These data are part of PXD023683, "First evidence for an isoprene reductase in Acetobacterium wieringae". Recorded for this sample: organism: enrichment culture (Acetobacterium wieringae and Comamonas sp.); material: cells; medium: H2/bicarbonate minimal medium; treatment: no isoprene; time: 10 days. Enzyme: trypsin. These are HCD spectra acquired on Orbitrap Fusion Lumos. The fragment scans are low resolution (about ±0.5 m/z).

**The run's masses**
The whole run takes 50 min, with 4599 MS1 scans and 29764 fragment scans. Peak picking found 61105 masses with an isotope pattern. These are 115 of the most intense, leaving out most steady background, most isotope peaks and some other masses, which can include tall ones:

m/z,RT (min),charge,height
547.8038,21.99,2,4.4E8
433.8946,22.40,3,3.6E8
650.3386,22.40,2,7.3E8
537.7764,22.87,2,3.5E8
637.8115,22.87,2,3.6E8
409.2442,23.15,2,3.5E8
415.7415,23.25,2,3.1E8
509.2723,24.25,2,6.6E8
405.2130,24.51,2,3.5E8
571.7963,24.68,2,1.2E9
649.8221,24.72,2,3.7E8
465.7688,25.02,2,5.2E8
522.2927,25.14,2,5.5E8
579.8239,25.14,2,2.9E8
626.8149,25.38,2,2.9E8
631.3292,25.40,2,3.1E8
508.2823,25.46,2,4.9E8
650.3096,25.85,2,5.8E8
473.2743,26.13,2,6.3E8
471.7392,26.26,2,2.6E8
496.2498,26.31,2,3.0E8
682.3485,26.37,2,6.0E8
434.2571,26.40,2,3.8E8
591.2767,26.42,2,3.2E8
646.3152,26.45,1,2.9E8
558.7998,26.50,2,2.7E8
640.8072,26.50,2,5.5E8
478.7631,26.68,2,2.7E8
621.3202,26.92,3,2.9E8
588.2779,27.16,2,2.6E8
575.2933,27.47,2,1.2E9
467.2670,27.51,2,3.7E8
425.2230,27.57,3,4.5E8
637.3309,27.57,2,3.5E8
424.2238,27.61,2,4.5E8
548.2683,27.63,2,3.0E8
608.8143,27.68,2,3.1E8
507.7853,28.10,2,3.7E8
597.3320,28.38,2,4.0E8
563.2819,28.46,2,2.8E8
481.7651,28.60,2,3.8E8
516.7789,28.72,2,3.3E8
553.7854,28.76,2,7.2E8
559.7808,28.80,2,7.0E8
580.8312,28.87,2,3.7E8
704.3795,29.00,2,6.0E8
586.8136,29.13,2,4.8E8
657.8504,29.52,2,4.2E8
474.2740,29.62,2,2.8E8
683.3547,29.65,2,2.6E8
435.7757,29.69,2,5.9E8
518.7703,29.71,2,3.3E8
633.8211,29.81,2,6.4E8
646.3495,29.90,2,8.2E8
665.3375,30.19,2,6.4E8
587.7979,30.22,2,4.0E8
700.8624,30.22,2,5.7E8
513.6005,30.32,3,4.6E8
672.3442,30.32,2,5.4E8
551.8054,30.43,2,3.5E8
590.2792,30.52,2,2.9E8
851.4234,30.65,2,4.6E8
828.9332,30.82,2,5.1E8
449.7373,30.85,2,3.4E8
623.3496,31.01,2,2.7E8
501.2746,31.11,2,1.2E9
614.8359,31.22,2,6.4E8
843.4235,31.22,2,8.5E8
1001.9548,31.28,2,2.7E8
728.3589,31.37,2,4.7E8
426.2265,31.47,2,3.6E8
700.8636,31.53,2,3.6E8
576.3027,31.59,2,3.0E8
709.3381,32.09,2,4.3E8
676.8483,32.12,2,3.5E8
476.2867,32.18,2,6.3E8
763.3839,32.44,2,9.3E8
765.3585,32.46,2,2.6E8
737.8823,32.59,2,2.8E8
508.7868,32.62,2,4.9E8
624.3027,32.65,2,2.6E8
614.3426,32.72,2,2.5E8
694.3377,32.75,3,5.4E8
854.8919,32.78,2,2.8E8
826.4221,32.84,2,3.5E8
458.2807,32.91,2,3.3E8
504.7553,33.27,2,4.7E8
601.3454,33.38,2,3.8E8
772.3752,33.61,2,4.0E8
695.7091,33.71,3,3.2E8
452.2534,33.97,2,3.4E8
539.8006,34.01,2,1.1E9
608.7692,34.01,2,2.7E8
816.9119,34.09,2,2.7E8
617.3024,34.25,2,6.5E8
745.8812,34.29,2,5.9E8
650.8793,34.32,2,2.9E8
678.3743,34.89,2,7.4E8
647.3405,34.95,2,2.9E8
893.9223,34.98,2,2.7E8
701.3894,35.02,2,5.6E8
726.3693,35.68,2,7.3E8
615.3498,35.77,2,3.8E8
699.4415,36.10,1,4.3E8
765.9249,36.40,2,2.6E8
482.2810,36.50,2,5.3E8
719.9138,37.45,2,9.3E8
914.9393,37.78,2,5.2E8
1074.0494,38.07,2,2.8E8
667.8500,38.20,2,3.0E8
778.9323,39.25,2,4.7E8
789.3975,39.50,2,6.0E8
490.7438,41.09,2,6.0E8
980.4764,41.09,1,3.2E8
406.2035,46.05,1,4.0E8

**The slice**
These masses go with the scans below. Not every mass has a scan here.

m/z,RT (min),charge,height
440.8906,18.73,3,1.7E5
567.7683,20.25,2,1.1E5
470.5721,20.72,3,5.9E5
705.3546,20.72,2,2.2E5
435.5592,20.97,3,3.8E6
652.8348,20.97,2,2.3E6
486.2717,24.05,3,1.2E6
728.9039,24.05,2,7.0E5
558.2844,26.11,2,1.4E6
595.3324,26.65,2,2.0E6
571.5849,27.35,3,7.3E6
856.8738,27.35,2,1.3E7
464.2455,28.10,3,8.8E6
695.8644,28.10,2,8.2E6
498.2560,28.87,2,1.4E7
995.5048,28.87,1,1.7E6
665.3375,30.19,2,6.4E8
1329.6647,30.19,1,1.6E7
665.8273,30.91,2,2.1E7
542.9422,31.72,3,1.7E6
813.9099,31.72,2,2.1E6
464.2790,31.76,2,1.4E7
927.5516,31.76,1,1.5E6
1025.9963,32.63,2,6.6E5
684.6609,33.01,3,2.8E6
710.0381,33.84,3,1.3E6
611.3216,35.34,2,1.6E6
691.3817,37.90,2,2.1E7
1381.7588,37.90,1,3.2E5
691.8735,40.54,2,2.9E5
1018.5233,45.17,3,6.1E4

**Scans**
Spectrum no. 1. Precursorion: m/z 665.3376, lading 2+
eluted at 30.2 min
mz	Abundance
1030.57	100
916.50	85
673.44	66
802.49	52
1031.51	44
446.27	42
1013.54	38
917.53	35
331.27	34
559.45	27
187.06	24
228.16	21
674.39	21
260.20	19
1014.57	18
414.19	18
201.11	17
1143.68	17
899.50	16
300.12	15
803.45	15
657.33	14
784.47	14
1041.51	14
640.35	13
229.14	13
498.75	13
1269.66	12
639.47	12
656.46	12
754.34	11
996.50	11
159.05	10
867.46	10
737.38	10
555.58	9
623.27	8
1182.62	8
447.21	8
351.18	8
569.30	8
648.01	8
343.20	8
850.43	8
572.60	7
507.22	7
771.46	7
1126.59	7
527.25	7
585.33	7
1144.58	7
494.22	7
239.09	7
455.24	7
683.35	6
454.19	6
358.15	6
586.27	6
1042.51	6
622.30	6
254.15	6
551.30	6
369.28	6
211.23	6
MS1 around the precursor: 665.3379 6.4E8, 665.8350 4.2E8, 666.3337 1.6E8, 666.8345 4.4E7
Match: ADLNNENLDALK
Reliability: 99%
Other candidates: none
Annotation: 260.20 [y2] | 331.27 [y3] | 446.27 [y4] | 559.45 [y5] | 673.44 [y6] | 802.49 [y7] | 916.50 [y8] | 1030.57 [y9] | 1143.68 [y10] | 572.60 [y10(2+)] | 187.06 [b2] | 300.12 [b3] | 414.19 [b4] | 657.33 [b6] | 771.46 [b7] | 784.47 [y7-H2O] | 899.50 [y8-NH3] | 1013.54 [y9-NH3] | 1126.59 [y10-NH3] | 640.35 [b6-NH3] | 754.34 [b7-NH3] | 867.46 [b8-NH3] | 159.05 [a2] | 656.46 [prec-H2O(2+)] | 447.21 [y4+i] | 674.39 [y6+i] | 803.45 [y7+i] | 917.53 [y8+i] | 1014.57 [y9-NH3+i] | 1031.51 [y9+i] | 1144.58 [y10+i]

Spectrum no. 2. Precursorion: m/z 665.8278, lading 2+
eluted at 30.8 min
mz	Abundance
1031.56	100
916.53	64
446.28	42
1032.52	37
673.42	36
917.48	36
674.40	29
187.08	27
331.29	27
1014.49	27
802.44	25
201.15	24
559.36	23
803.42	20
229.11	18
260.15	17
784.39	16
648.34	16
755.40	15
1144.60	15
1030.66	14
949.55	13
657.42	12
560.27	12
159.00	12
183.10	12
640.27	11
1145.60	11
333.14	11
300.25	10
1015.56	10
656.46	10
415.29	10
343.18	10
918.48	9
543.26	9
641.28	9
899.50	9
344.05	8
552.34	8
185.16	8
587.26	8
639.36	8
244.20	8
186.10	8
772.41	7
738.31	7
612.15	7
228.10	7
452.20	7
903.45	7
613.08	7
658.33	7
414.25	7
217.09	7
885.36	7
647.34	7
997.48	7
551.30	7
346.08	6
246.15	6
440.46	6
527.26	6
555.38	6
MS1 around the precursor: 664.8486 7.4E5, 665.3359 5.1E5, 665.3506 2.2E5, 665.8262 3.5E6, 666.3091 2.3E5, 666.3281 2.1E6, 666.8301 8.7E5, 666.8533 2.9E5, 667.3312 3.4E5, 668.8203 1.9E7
Against scan 1, this peptide measures about 0.98 Da heavier. Recurring here: scan 1's b3, y2, y3, y4, y5, y6, y7 and y8.
Match: ADLN[Deamidated]NENLDALK
Reliability: 60%
Other candidates: ADLNN[Deamidated]ENLDALK (35%)
Annotation (first sequence): 260.15 [y2] | 331.29 [y3] | 446.28 [y4] | 559.36 [y5] | 673.42 [y6] | 802.44 [y7] | 916.53 [y8] | 1031.56 [y9] | 1144.60 [y10] | 187.08 [b2] | 300.25 [b3] | 415.29 [b4] | 658.33 [b6] | 772.41 [b7] | 885.36 [b8] | 899.50 [y8-NH3] | 1014.49 [y9-NH3] | 640.27 [b6-H2O] | 755.40 [b7-NH3] | 159.00 [a2] | 917.48 [y8+i] | 1015.56 [y9-NH3+i] | 1032.52 [y9+i] | 1145.60 [y10+i]

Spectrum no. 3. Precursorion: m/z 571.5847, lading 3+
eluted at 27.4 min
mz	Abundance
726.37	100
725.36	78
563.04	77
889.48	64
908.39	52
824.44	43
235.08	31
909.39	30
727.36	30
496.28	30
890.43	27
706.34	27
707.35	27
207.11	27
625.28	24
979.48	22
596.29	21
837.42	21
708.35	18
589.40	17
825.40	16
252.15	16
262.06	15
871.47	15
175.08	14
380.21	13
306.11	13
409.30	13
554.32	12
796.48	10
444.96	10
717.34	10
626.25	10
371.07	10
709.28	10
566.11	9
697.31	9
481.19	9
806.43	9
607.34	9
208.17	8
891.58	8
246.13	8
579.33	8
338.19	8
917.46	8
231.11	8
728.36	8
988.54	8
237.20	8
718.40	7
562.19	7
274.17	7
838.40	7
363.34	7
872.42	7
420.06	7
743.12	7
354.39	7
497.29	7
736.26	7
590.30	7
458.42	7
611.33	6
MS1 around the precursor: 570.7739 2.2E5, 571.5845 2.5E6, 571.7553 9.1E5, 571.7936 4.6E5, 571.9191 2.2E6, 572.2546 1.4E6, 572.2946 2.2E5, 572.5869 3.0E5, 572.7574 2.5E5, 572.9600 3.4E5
Match: NHQTDEVYTESFDK
Reliability: 99%
Other candidates: none
Annotation: 262.06 [y2] | 409.30 [y3] | 496.28 [y4] | 625.28 [y5] | 726.37 [y6] | 889.48 [y7] | 988.54 [y8] | 252.15 [b2] | 380.21 [b3] | 481.19 [b4] | 596.29 [b5] | 725.36 [b6] | 824.44 [b7] | 607.34 [y5-H2O] | 235.08 [b2-NH3] | 579.33 [b5-NH3] | 806.43 [b7-H2O] | 717.34 [b12-H2O(2+)] | 697.31 [a6] | 497.29 [y4+i] | 626.25 [y5+i] | 727.36 [y6+i] | 825.40 [b7+i] | 890.43 [y7+i]

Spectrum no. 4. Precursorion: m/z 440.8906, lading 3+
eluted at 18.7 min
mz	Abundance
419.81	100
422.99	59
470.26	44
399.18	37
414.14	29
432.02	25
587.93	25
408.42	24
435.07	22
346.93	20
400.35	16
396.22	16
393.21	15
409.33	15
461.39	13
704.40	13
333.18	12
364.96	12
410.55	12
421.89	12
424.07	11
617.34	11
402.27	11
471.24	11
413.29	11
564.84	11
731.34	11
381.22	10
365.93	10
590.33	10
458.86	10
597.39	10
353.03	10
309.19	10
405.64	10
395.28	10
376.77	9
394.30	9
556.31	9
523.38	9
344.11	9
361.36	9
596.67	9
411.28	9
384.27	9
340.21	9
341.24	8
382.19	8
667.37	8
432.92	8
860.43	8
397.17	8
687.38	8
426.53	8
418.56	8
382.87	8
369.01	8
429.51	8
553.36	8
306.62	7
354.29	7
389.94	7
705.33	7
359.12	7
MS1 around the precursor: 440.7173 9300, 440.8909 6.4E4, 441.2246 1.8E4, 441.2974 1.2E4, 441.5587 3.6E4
Match: RIEAM[Oxidation]NEKGEK
Reliability: 99%
Other candidates: none
Annotation: 333.18 [y3] | 590.33 [y5] | 704.40 [y6] | 399.18 [b3] | 470.26 [b4] | 617.34 [b5] | 309.19 [b5(2+)] | 731.34 [b6] | 860.43 [b7] | 523.38 [b9(2+)] | 587.93 [b10(2+)] | 687.38 [y6-NH3] | 381.22 [b3-H2O] | 471.24 [b4+i] | 705.33 [y6+i]

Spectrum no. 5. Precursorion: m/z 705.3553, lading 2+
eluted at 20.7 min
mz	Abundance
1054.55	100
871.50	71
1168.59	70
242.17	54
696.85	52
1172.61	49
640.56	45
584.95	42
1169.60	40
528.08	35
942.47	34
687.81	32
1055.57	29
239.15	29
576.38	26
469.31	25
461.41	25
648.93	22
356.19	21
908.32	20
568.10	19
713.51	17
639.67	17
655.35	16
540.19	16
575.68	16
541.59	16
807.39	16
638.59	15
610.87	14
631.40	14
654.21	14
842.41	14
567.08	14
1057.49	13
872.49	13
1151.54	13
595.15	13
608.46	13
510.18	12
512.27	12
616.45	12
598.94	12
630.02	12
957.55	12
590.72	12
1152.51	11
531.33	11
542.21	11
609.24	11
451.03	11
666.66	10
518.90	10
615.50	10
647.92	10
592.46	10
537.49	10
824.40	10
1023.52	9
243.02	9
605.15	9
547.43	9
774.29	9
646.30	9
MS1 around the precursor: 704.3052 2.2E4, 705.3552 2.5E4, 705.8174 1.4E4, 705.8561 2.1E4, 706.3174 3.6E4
Match: IQNPDEHDVSKK
Reliability: 99%
Other candidates: none
Annotation: 461.41 [y4] | 576.38 [y5] | 713.51 [y6] | 842.41 [y7] | 957.55 [y8] | 1054.55 [y9] | 528.08 [y9(2+)] | 1168.59 [y10] | 584.95 [y10(2+)] | 648.93 [y11(2+)] | 242.17 [b2] | 356.19 [b3] | 1151.54 [y10-NH3] | 696.85 [prec-H2O(2+)] | 1055.57 [y9+i] | 1152.51 [y10-NH3+i] | 1169.60 [y10+i]

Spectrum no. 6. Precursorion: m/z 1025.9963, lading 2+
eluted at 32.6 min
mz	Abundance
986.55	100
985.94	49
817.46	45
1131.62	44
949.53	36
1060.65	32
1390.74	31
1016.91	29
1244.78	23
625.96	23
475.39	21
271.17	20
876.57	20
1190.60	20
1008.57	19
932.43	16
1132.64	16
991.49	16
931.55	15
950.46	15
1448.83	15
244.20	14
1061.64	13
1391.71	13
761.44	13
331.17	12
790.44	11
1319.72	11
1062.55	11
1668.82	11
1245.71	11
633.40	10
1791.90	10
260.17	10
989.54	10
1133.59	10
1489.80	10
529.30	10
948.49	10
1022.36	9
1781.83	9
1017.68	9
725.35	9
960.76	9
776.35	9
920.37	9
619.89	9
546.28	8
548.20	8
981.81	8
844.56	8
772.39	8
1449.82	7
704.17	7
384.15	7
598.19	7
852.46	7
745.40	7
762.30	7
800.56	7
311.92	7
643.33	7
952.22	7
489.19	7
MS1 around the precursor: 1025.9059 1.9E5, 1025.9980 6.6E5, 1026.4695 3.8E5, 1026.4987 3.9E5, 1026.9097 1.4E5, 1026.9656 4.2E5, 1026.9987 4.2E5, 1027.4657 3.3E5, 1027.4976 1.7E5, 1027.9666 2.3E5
Match: MKNDNGFIAALDQSGGSTPK
Reliability: 99%
Other candidates: none
Annotation: 244.20 [y2] | 546.28 [y6] | 633.40 [y7] | 761.44 [y8] | 876.57 [y9] | 989.54 [y10] | 1060.65 [y11] | 1131.62 [y12] | 1244.78 [y13] | 1448.83 [y15] | 1791.90 [y18] | 960.76 [y19(2+)] | 260.17 [b2] | 920.37 [b8] | 991.49 [b9] | 529.30 [y6-NH3] | 643.33 [b6-NH3] | 790.44 [b7-NH3] | 1390.74 [a13] | 1016.91 [prec-H2O(2+)] | 762.30 [y8+i] | 1061.64 [y11+i] | 1132.64 [y12+i] | 1245.71 [y13+i] | 1449.82 [y15+i]

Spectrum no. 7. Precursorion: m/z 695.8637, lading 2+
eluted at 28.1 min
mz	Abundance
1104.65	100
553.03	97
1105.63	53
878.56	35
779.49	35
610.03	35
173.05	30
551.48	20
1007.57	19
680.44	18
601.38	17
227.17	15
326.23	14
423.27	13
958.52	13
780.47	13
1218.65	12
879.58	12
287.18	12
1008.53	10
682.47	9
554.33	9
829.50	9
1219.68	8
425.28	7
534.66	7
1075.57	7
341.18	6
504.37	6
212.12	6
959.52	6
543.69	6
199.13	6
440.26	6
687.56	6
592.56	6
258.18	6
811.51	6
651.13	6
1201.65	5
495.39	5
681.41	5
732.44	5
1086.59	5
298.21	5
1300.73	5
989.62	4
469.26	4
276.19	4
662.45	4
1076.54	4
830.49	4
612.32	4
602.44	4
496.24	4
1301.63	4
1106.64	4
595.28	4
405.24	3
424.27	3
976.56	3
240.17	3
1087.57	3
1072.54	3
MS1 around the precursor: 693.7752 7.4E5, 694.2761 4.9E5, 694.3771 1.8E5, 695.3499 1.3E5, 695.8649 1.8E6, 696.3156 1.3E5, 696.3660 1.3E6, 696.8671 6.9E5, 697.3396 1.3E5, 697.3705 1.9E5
Match: TANPEVVEKFEK
Reliability: 99%
Other candidates: none
Annotation: 276.19 [y2] | 423.27 [y3] | 551.48 [y4] | 680.44 [y5] | 779.49 [y6] | 878.56 [y7] | 1007.57 [y8] | 504.37 [y8(2+)] | 1104.65 [y9] | 553.03 [y9(2+)] | 1218.65 [y10] | 610.03 [y10(2+)] | 173.05 [b2] | 287.18 [b3] | 612.32 [b6] | 258.18 [y2-H2O] | 405.24 [y3-H2O] | 662.45 [y5-H2O] | 989.62 [y8-H2O] | 1086.59 [y9-H2O] | 1201.65 [y10-NH3] | 595.28 [b6-NH3] | 424.27 [y3+i] | 681.41 [y5+i] | 780.47 [y6+i] | 879.58 [y7+i] | 1008.53 [y8+i] | 1105.63 [y9+i] | 1219.68 [y10+i]

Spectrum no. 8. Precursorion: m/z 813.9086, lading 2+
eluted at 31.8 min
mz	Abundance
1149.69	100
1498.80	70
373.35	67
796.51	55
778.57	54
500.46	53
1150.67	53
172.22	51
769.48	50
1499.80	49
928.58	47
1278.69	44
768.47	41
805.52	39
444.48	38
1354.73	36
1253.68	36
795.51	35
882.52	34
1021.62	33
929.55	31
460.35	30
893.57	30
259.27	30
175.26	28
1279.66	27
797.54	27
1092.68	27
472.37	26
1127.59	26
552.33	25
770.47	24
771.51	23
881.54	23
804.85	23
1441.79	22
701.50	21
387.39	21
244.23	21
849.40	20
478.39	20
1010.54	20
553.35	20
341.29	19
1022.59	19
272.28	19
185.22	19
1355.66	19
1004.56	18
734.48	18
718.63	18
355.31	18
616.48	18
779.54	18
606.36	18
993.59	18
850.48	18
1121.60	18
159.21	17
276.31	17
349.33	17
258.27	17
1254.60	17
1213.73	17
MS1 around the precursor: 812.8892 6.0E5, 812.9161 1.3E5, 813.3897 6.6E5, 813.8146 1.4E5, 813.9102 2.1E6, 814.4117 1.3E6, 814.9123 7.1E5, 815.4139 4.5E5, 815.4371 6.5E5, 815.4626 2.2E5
Match: KGYEGAQDYDLVLR
Reliability: 99%
Other candidates: none
Annotation: 175.26 [y1] | 387.39 [y3] | 500.46 [y4] | 778.57 [y6] | 893.57 [y7] | 1021.62 [y8] | 1092.68 [y9] | 1149.69 [y10] | 1278.69 [y11] | 1441.79 [y12] | 1498.80 [y13] | 349.33 [b3] | 478.39 [b4] | 606.36 [b6] | 734.48 [b7] | 849.40 [b8] | 1127.59 [b10] | 1004.56 [y8-NH3] | 460.35 [b4-H2O] | 804.85 [prec-H2O(2+)] | 779.54 [y6+i] | 1022.59 [y8+i] | 1150.67 [y10+i] | 1279.66 [y11+i] | 1499.80 [y13+i]

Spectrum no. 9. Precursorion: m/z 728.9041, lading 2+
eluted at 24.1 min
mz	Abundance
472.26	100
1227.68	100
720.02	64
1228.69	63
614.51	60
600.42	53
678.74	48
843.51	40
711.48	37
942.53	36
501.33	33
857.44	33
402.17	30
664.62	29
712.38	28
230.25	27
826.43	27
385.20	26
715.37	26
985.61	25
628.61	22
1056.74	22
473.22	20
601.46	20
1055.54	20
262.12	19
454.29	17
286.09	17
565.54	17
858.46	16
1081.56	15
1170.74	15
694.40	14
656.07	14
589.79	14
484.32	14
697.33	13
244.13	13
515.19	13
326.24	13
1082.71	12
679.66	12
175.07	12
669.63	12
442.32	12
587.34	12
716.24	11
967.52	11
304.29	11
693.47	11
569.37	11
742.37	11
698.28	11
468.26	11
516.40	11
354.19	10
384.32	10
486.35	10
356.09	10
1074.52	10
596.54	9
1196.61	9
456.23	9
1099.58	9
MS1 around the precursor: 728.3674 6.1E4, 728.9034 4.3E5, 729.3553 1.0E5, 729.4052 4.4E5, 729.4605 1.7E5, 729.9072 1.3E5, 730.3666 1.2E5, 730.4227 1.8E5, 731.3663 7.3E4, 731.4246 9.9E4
Match: TKGDLVQDKPLDK
Reliability: 99%
Other candidates: none
Annotation: 262.12 [y2] | 472.26 [y4] | 600.42 [y5] | 715.37 [y6] | 843.51 [y7] | 942.53 [y8] | 1055.54 [y9] | 1170.74 [y10] | 1227.68 [y11] | 678.74 [y12(2+)] | 230.25 [b2] | 402.17 [b4] | 515.19 [b5] | 742.37 [b7] | 857.44 [b8] | 985.61 [b9] | 244.13 [y2-H2O] | 454.29 [y4-H2O] | 826.43 [y7-NH3] | 385.20 [b4-NH3] | 967.52 [b9-H2O] | 614.51 [y11(2+) or b6] | 720.02 [prec-H2O(2+)] | 473.22 [y4+i] | 601.46 [y5+i] | 716.24 [y6+i] | 858.46 [b8+i] | 1228.69 [y11+i]

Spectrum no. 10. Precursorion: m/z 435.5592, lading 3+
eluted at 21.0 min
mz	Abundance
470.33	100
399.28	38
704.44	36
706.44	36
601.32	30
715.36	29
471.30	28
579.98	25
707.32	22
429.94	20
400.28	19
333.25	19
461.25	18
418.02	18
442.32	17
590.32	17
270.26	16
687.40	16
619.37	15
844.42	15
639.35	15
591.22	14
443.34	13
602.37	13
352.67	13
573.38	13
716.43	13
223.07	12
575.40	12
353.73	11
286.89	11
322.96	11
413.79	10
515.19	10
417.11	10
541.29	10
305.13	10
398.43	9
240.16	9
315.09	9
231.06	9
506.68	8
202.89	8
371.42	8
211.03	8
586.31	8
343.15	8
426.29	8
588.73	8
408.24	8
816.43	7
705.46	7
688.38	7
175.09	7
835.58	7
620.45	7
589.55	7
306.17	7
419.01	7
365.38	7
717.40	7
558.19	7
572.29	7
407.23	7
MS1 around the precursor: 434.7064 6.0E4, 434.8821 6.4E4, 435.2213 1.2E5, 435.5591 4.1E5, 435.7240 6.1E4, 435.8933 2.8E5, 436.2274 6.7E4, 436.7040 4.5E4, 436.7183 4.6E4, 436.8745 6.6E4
Relative to scan 4, this peptide measures about 15.99 Da lighter. Recurring here: that scan's b3, b4, y3, y5 and y6. Shifted by that mass, divided by the ion's charge: scan 4's b5 to 601.32, b6 to 715.36, b7 to 844.42, b10(2+) to 579.98.
Match: RIEAMNEKGEK
Reliability: 99%
Other candidates: none
Annotation: 333.25 [y3] | 461.25 [y4] | 590.32 [y5] | 704.44 [y6] | 352.67 [y6(2+)] | 270.26 [b2] | 399.28 [b3] | 470.33 [b4] | 601.32 [b5] | 715.36 [b6] | 844.42 [b7] | 579.98 [b10(2+)] | 572.29 [y5-H2O] | 442.32 [a4] | 687.40 [y6-NH3 or a6] | 429.94 [prec-H2O(3+)] | 471.30 [b4+i] | 602.37 [b5+i] | 705.46 [y6+i] | 716.43 [b6+i]

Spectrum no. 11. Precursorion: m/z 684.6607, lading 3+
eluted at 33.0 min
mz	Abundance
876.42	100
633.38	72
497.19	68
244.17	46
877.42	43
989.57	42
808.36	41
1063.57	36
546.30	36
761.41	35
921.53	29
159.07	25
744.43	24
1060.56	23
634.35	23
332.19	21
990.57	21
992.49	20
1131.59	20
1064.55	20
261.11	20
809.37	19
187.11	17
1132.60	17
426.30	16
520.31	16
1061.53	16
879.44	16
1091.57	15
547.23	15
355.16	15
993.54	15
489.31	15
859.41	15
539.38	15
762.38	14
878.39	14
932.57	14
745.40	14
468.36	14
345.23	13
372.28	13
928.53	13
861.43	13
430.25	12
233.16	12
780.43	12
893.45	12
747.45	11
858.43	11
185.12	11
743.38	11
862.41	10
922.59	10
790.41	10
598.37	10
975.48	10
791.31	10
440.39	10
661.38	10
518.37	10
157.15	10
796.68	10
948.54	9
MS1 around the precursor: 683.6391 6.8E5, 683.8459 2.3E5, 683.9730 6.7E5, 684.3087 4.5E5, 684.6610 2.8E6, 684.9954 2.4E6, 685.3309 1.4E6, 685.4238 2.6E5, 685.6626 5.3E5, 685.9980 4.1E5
Relative to scan 6, the neutral mass is about 0.98 Da heavier. Shared peaks include scan 6's y2, y6, y7, y8, y9, y10, y11 and y12.
Match: MKNDN[Deamidated]GFIAALDQSGGSTPK
Reliability: 70%
Other candidates: MKN[Deamidated]DNGFIAALDQSGGSTPK (10%)
Annotation (first sequence): 244.17 [y2] | 345.23 [y3] | 489.31 [y5] | 546.30 [y6] | 633.38 [y7] | 761.41 [y8] | 876.42 [y9] | 989.57 [y10] | 1060.56 [y11] | 1131.59 [y12] | 661.38 [b6] | 808.36 [b7] | 921.53 [b8] | 992.49 [b9] | 497.19 [b9(2+)] | 1063.57 [b10] | 743.38 [y8-H2O] | 744.43 [y8-NH3] | 858.43 [y9-H2O] | 859.41 [y9-NH3] | 975.48 [b9-NH3] | 893.45 [a8] | 547.23 [y6+i] | 634.35 [y7+i] | 745.40 [y8-NH3+i] | 762.38 [y8+i] | 809.37 [b7+i] | 877.42 [y9+i] | 922.59 [b8+i] | 990.57 [y10+i] | 993.54 [b9+i] | 1061.53 [y11+i] | 1064.55 [b10+i] | 1132.60 [y12+i]

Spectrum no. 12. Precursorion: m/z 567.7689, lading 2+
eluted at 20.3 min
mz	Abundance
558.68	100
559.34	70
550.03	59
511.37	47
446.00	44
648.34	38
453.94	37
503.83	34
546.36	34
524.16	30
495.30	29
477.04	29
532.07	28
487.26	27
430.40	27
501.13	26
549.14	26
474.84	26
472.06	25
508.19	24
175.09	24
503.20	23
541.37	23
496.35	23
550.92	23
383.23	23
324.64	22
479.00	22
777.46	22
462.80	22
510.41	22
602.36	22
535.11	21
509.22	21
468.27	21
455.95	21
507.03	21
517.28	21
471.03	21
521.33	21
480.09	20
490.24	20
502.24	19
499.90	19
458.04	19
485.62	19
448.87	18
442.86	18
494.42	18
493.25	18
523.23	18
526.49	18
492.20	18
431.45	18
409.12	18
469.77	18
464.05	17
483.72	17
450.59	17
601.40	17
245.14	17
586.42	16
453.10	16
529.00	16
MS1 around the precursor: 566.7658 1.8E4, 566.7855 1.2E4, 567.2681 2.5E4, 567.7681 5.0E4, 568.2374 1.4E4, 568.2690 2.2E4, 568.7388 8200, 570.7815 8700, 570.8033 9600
Match: EDLEHQAHR
Reliability: 99%
Other candidates: none
Annotation: 175.09 [y1] | 383.23 [y3] | 511.37 [y4] | 648.34 [y5] | 777.46 [y6] | 446.00 [y7(2+)] | 245.14 [b2] | 487.26 [b4] | 558.68 [prec-H2O(2+)]

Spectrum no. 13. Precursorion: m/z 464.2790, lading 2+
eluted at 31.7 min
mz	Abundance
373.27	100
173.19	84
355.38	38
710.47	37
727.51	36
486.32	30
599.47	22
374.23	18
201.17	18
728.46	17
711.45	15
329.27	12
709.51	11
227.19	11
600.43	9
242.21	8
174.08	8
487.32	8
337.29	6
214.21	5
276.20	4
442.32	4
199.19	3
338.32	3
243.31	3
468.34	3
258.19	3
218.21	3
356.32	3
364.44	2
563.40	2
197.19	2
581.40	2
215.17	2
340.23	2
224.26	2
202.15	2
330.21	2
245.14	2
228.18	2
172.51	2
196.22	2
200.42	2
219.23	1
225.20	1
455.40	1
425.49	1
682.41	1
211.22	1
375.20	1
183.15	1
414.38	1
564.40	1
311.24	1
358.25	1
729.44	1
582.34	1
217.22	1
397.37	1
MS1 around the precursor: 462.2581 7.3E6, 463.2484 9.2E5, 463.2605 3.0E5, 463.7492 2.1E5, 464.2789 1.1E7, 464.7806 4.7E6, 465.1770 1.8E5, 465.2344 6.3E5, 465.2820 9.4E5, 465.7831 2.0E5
Match: SLQILPEK
Reliability: 99%
Other candidates: none
Annotation: 276.20 [y2] | 373.27 [y3] | 486.32 [y4] | 599.47 [y5] | 727.51 [y6] | 364.44 [y6(2+)] | 201.17 [b2] | 329.27 [b3] | 442.32 [b4] | 258.19 [y2-H2O] | 468.34 [y4-H2O] | 581.40 [y5-H2O] | 709.51 [y6-H2O] | 710.47 [y6-NH3] | 173.19 [a2] | 374.23 [y3+i] | 487.32 [y4+i] | 582.34 [y5-H2O+i] | 600.43 [y5+i] | 711.45 [y6-NH3+i] | 728.46 [y6+i]

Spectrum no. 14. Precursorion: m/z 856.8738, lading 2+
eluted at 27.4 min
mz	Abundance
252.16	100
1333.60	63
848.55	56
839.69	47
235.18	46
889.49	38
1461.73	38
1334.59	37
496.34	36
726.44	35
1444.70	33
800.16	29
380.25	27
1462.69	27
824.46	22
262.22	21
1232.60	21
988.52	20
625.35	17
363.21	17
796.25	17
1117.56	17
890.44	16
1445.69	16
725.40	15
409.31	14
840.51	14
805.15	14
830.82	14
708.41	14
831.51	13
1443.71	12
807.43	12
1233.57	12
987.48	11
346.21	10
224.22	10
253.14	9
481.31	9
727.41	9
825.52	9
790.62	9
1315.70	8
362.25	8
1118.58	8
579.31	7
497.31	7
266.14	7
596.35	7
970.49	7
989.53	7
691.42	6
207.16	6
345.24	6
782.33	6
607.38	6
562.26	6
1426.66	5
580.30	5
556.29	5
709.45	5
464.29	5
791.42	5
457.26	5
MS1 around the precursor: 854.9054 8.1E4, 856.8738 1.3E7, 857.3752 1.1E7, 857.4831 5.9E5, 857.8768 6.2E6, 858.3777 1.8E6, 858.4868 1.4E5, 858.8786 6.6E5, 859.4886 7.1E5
The same neutral mass as scan 3, at another charge and at about the same time. Recurring here: scan 3's b7, y2, y3, y4, y5, y6, y7 and y8.
Match: NHQTDEVYTESFDK
Reliability: 99%
Other candidates: none
Annotation: 262.22 [y2] | 409.31 [y3] | 496.34 [y4] | 625.35 [y5] | 726.44 [y6] | 889.49 [y7] | 988.52 [y8] | 1117.56 [y9] | 1232.60 [y10] | 1333.60 [y11] | 1461.73 [y12] | 800.16 [y13(2+)] | 252.16 [b2] | 380.25 [b3] | 481.31 [b4] | 596.35 [b5] | 725.40 [b6] | 824.46 [b7] | 987.48 [b8] | 607.38 [y5-H2O] | 1315.70 [y11-H2O] | 1443.71 [y12-H2O] | 1444.70 [y12-NH3] | 235.18 [b2-NH3] | 362.25 [b3-H2O] | 363.21 [b3-NH3] | 464.29 [b4-NH3] | 579.31 [b5-NH3] | 807.43 [b7-NH3] | 224.22 [a2] | 708.41 [y6-H2O or b6-NH3] | 497.31 [y4+i] | 727.41 [y6+i] | 825.52 [b7+i] | 890.44 [y7+i] | 989.53 [y8+i] | 1118.58 [y9+i] | 1233.57 [y10+i] | 1334.59 [y11+i] | 1445.69 [y12-NH3+i] | 1462.69 [y12+i]

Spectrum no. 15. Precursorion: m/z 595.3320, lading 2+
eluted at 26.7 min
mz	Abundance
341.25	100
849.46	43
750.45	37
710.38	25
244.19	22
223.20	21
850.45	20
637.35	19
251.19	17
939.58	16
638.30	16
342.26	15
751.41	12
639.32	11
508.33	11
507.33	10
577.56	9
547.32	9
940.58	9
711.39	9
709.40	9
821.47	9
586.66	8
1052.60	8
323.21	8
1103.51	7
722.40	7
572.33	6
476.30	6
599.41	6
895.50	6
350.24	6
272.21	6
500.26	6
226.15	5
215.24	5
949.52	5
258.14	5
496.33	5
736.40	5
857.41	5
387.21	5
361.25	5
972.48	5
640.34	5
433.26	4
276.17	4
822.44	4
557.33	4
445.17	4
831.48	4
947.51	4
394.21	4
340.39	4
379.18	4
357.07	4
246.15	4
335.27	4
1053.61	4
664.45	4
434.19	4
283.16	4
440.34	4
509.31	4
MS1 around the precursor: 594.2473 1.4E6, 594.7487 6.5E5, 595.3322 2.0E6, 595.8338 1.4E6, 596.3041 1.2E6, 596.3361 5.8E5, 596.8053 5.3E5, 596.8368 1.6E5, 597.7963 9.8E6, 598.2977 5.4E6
Match: HIQEEIVPPK
Reliability: 99%
Other candidates: none
Annotation: 244.19 [y2] | 341.25 [y3] | 440.34 [y4] | 939.58 [y8] | 1052.60 [y9] | 251.19 [b2] | 379.18 [b3] | 508.33 [b4] | 637.35 [b5] | 750.45 [b6] | 849.46 [b7] | 226.15 [y2-H2O] | 323.21 [y3-H2O] | 664.45 [y6-H2O] | 361.25 [b3-H2O] | 831.48 [b7-H2O] | 223.20 [a2] | 722.40 [a6] | 821.47 [a7] | 509.31 [b4+i] | 751.41 [b6+i] | 850.45 [b7+i] | 940.58 [y8+i] | 1053.61 [y9+i]

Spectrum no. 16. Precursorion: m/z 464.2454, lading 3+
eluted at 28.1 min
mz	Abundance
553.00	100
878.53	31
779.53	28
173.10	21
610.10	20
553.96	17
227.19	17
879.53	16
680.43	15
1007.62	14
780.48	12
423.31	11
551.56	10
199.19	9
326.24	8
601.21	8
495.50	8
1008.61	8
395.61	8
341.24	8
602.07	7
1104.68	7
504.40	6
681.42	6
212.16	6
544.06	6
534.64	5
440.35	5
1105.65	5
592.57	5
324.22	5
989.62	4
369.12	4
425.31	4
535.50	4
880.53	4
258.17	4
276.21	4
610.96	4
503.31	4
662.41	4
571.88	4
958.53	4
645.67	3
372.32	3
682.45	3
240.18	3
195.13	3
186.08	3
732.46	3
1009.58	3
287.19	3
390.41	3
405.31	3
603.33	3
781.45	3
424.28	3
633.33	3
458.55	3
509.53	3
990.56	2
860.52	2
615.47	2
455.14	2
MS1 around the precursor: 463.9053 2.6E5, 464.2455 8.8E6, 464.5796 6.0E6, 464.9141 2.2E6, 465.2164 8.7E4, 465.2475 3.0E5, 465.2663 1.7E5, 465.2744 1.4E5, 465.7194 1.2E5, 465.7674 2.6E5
The same neutral mass as scan 7, in a different charge state and at about the same time. Shared peaks include that scan's y5, y6, y7, y8, y8(2+), y9, y9(2+) and y10(2+).
Match: TANPEVVEKFEK
Reliability: 99%
Other candidates: none
Annotation: 276.21 [y2] | 423.31 [y3] | 212.16 [y3(2+)] | 551.56 [y4] | 680.43 [y5] | 779.53 [y6] | 390.41 [y6(2+)] | 878.53 [y7] | 1007.62 [y8] | 504.40 [y8(2+)] | 1104.68 [y9] | 553.00 [y9(2+)] | 610.10 [y10(2+)] | 173.10 [b2] | 287.19 [b3] | 405.31 [y3-H2O] | 662.41 [y5-H2O] | 860.52 [y7-H2O] | 989.62 [y8-H2O] | 495.50 [y8-H2O(2+)] | 424.28 [y3+i] | 681.42 [y5+i] | 780.48 [y6+i] | 879.53 [y7+i] | 1008.61 [y8+i] | 1105.65 [y9+i]

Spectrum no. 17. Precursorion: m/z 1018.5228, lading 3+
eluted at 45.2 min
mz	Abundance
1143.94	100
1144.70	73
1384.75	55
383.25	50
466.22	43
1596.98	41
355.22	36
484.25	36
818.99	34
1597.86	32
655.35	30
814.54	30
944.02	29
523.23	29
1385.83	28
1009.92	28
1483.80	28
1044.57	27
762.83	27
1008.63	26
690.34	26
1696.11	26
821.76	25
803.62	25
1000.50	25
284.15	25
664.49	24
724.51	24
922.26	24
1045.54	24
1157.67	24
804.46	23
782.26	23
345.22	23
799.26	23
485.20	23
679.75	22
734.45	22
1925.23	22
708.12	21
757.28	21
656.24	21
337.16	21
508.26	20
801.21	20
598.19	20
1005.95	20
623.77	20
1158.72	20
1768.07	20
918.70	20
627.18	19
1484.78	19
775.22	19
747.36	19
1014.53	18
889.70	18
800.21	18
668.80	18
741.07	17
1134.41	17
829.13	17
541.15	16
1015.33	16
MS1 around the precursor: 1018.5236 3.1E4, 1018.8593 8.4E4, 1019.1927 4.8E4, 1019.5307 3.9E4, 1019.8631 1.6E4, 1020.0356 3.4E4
Match: EN[Ammonia-loss]GVTGGGLPTYGTAVLVNIINEHGVYPTK
Reliability: 65%
Other candidates: none
Annotation: 345.22 [y3] | 508.26 [y4] | 664.49 [y6] | 1044.57 [y9] | 1157.67 [y10] | 1384.75 [y12] | 1483.80 [y13] | 1596.98 [y14] | 799.26 [y14(2+)] | 1696.11 [y15] | 623.77 [y17(3+)] | 1925.23 [y18] | 1143.94 [y21(2+)] | 762.83 [y21(3+)] | 284.15 [b3] | 383.25 [b4] | 484.25 [b5] | 541.15 [b6] | 598.19 [b7] | 655.35 [b8] | 679.75 [b15(2+)] | 1005.95 [b21(2+)] | 466.22 [b5-H2O] | 523.23 [b6-H2O] | 355.22 [a4] | 1158.72 [y10+i] | 1484.78 [y13+i] | 1597.86 [y14+i]

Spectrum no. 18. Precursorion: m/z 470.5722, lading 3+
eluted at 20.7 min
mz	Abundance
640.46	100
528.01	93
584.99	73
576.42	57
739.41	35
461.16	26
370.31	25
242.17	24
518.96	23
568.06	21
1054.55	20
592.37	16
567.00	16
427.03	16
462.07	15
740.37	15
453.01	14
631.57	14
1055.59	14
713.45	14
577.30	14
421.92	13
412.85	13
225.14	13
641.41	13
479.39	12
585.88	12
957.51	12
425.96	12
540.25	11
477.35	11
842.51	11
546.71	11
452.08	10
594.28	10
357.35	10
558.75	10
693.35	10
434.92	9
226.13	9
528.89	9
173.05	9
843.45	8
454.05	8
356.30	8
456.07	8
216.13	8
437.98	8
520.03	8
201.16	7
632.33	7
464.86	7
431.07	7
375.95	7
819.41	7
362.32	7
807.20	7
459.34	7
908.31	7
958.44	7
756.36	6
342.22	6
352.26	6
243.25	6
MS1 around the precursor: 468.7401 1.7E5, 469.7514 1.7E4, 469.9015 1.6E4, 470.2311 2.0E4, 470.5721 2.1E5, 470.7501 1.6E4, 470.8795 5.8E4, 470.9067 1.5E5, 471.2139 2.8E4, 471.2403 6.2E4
Same neutral mass as scan 5, in a different charge state and at about the same time. The peaks in common include that scan's y4, y5, y6, y7, y8, y9, y9(2+) and y10(2+).
Match: IQNPDEHDVSKK
Reliability: 99%
Other candidates: none
Annotation: 362.32 [y3] | 461.16 [y4] | 576.42 [y5] | 713.45 [y6] | 357.35 [y6(2+)] | 842.51 [y7] | 421.92 [y7(2+)] | 957.51 [y8] | 479.39 [y8(2+)] | 1054.55 [y9] | 528.01 [y9(2+)] | 352.26 [y9(3+)] | 584.99 [y10(2+)] | 242.17 [b2] | 356.30 [b3] | 412.85 [y7-H2O(2+)] | 518.96 [y9-H2O(2+)] | 225.14 [b2-NH3] | 540.25 [a5] | 464.86 [prec-H2O(3+)] | 577.30 [y5+i] | 958.44 [y8+i] | 1055.59 [y9+i]

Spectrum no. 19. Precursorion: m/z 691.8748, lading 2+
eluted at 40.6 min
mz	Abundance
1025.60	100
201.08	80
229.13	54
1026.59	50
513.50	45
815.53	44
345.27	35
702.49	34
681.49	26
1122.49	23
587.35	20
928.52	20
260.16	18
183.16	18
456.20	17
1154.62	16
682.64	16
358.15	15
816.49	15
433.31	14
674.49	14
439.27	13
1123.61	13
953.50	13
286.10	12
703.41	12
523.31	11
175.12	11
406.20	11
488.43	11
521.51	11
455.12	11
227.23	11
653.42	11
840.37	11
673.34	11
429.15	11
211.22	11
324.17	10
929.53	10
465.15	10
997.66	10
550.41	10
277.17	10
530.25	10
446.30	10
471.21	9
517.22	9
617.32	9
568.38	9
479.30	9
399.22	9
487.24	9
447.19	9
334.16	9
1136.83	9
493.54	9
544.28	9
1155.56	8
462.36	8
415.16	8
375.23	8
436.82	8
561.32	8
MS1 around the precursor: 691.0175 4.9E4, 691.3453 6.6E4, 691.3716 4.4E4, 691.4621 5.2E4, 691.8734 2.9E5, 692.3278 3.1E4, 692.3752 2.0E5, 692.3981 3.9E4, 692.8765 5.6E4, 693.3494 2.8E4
Match: N[Deamidated]LEPLLDLEPTK
Reliability: 98%
Other candidates: none
Annotation: 345.27 [y3] | 587.35 [y5] | 702.49 [y6] | 815.53 [y7] | 928.52 [y8] | 1025.60 [y9] | 513.50 [y9(2+)] | 1154.62 [y10] | 229.13 [b2] | 358.15 [b3] | 455.12 [b4] | 568.38 [b5] | 681.49 [b6] | 201.08 [a2] | 653.42 [a6] | 703.41 [y6+i] | 816.49 [y7+i] | 929.53 [y8+i] | 1026.59 [y9+i] | 1155.56 [y10+i]

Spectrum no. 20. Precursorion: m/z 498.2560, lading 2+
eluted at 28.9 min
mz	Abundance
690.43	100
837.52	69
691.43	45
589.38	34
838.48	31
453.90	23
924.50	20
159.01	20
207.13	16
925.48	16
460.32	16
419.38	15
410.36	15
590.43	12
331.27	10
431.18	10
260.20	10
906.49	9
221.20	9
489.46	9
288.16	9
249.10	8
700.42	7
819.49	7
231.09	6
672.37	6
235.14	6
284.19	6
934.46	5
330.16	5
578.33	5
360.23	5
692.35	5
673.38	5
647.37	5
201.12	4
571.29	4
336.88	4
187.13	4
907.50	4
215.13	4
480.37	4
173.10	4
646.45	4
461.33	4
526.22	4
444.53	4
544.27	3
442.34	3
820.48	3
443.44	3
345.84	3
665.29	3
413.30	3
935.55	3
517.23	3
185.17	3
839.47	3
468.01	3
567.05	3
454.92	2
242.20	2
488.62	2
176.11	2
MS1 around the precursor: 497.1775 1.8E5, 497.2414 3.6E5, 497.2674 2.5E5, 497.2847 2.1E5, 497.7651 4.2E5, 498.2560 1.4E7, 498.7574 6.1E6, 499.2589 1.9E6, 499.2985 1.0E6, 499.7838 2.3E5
Match: ASFTEEALK
Reliability: 99%
Other candidates: none
Annotation: 260.20 [y2] | 331.27 [y3] | 460.32 [y4] | 589.38 [y5] | 690.43 [y6] | 837.52 [y7] | 419.38 [y7(2+)] | 924.50 [y8] | 159.01 [b2] | 665.29 [b6] | 242.20 [y2-H2O] | 442.34 [y4-H2O] | 571.29 [y5-H2O] | 672.37 [y6-H2O] | 819.49 [y7-H2O] | 410.36 [y7-H2O(2+)] | 906.49 [y8-H2O] | 453.90 [y8-H2O(2+)] | 288.16 [b3-H2O] | 647.37 [b6-H2O] | 489.46 [prec-H2O(2+)] | 461.33 [y4+i] | 590.43 [y5+i] | 691.43 [y6+i] | 838.48 [y7+i]

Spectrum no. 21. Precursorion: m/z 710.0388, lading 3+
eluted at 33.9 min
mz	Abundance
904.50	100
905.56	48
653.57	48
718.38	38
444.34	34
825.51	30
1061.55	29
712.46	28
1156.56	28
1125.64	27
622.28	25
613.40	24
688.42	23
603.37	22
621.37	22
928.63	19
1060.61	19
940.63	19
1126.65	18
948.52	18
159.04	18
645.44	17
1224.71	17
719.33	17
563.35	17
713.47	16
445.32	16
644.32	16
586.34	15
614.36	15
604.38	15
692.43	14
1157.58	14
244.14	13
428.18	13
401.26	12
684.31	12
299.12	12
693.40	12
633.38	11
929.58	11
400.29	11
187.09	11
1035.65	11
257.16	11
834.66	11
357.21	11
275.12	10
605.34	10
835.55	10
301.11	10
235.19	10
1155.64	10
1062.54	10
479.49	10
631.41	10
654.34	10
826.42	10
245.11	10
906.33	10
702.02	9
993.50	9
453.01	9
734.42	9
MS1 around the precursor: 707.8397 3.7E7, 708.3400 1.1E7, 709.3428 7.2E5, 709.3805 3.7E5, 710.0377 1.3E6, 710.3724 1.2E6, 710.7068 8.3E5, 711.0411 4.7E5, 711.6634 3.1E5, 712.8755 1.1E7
Match: KALDQGVIDQGVWDSAGLQK
Reliability: 99%
Other candidates: none
Annotation: 275.12 [y2] | 445.32 [y4] | 603.37 [y6] | 718.38 [y7] | 904.50 [y8] | 453.01 [y8(2+)] | 1060.61 [y10] | 613.40 [b6] | 712.46 [b7] | 825.51 [b8] | 940.63 [b9] | 1125.64 [b11] | 563.35 [b11(2+)] | 1224.71 [b12] | 257.16 [y2-H2O] | 400.29 [a4] | 159.04 [imm W] | 713.47 [b7+i] | 719.33 [y7+i] | 826.42 [b8+i] | 905.56 [y8+i] | 1126.65 [b11+i]

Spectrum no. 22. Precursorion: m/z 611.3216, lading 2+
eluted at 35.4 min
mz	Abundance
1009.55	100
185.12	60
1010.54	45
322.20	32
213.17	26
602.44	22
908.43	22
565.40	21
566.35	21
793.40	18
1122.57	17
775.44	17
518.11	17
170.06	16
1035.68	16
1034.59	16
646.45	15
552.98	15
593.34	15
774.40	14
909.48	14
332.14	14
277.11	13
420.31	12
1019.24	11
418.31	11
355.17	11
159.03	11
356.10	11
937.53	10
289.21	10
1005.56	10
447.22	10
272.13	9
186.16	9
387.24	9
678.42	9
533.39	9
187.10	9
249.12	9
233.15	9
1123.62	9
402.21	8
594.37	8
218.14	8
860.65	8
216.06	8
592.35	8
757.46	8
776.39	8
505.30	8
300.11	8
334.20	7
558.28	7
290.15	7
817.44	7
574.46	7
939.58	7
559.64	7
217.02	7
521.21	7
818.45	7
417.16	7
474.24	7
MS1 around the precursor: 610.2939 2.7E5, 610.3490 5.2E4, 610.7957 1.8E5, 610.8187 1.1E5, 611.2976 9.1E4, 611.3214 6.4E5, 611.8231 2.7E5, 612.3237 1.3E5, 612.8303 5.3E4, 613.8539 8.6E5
Match: VLTDDLFEAAK
Reliability: 99%
Other candidates: none
Annotation: 218.14 [y2] | 289.21 [y3] | 418.31 [y4] | 565.40 [y5] | 678.42 [y6] | 793.40 [y7] | 908.43 [y8] | 1009.55 [y9] | 505.30 [y9(2+)] | 1122.57 [y10] | 213.17 [b2] | 272.13 [y3-NH3] | 775.44 [y7-H2O] | 185.12 [a2] | 602.44 [prec-H2O(2+)] | 909.48 [y8+i] | 1010.54 [y9+i] | 1123.62 [y10+i]

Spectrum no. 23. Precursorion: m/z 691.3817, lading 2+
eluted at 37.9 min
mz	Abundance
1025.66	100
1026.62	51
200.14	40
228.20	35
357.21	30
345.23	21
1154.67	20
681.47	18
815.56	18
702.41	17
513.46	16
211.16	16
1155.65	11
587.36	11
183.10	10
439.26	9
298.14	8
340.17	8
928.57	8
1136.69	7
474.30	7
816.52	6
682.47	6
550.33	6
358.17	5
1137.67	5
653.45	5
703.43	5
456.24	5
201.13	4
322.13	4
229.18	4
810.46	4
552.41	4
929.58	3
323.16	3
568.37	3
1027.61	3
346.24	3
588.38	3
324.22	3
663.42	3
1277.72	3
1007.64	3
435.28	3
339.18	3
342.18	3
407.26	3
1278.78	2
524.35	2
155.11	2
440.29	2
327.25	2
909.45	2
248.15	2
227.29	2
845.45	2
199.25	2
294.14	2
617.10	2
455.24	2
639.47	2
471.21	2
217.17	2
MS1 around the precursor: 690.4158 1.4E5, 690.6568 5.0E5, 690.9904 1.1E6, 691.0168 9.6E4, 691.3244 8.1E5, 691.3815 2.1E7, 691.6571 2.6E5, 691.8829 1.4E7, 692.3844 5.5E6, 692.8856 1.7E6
Compared with scan 19, the neutral mass is about 0.99 Da lighter. Shared peaks include that scan's y3, y5, y6, y7, y8, y9, y9(2+) and y10.
Match: NLEPLLDLEPTK
Reliability: 99%
Other candidates: none
Annotation: 248.15 [y2] | 345.23 [y3] | 474.30 [y4] | 587.36 [y5] | 702.41 [y6] | 815.56 [y7] | 928.57 [y8] | 1025.66 [y9] | 513.46 [y9(2+)] | 1154.67 [y10] | 228.20 [b2] | 357.21 [b3] | 327.25 [y3-H2O] | 456.24 [y4-H2O] | 1007.64 [y9-H2O] | 1136.69 [y10-H2O] | 211.16 [b2-NH3] | 339.18 [b3-H2O] | 340.17 [b3-NH3] | 550.33 [b5-NH3] | 663.42 [b6-NH3] | 200.14 [a2] | 358.17 [b3+i] | 588.38 [y5+i] | 703.43 [y6+i] | 816.52 [y7+i] | 929.58 [y8+i] | 1026.62 [y9+i] | 1155.65 [y10+i]

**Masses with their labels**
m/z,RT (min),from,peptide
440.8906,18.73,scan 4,RIEAM[Oxidation]NEKGEK
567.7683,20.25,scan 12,EDLEHQAHR
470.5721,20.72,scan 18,IQNPDEHDVSKK
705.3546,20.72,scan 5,IQNPDEHDVSKK
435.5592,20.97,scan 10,RIEAMNEKGEK
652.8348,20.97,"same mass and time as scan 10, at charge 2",RIEAMNEKGEK
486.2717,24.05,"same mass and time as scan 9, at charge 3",TKGDLVQDKPLDK
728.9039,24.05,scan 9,TKGDLVQDKPLDK
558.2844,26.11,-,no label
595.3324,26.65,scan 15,HIQEEIVPPK
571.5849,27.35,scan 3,NHQTDEVYTESFDK
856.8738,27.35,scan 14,NHQTDEVYTESFDK
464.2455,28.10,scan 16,TANPEVVEKFEK
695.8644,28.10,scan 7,TANPEVVEKFEK
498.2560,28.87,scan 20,ASFTEEALK
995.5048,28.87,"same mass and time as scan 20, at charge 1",ASFTEEALK
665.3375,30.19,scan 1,ADLNNENLDALK
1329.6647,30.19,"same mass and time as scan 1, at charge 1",ADLNNENLDALK
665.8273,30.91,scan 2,ADLN[Deamidated]NENLDALK (site uncertain)
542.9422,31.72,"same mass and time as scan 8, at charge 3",KGYEGAQDYDLVLR
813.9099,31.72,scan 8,KGYEGAQDYDLVLR
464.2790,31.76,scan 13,SLQILPEK
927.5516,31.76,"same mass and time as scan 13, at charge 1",SLQILPEK
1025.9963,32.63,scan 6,MKNDNGFIAALDQSGGSTPK
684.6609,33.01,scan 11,MKNDN[Deamidated]GFIAALDQSGGSTPK (site uncertain)
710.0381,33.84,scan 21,KALDQGVIDQGVWDSAGLQK
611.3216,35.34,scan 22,VLTDDLFEAAK
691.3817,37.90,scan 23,NLEPLLDLEPTK
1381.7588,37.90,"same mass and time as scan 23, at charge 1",NLEPLLDLEPTK
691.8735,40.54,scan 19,N[Deamidated]LEPLLDLEPTK
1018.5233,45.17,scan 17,EN[Ammonia-loss]GVTGGGLPTYGTAVLVNIINEHGVYPTK (uncertain)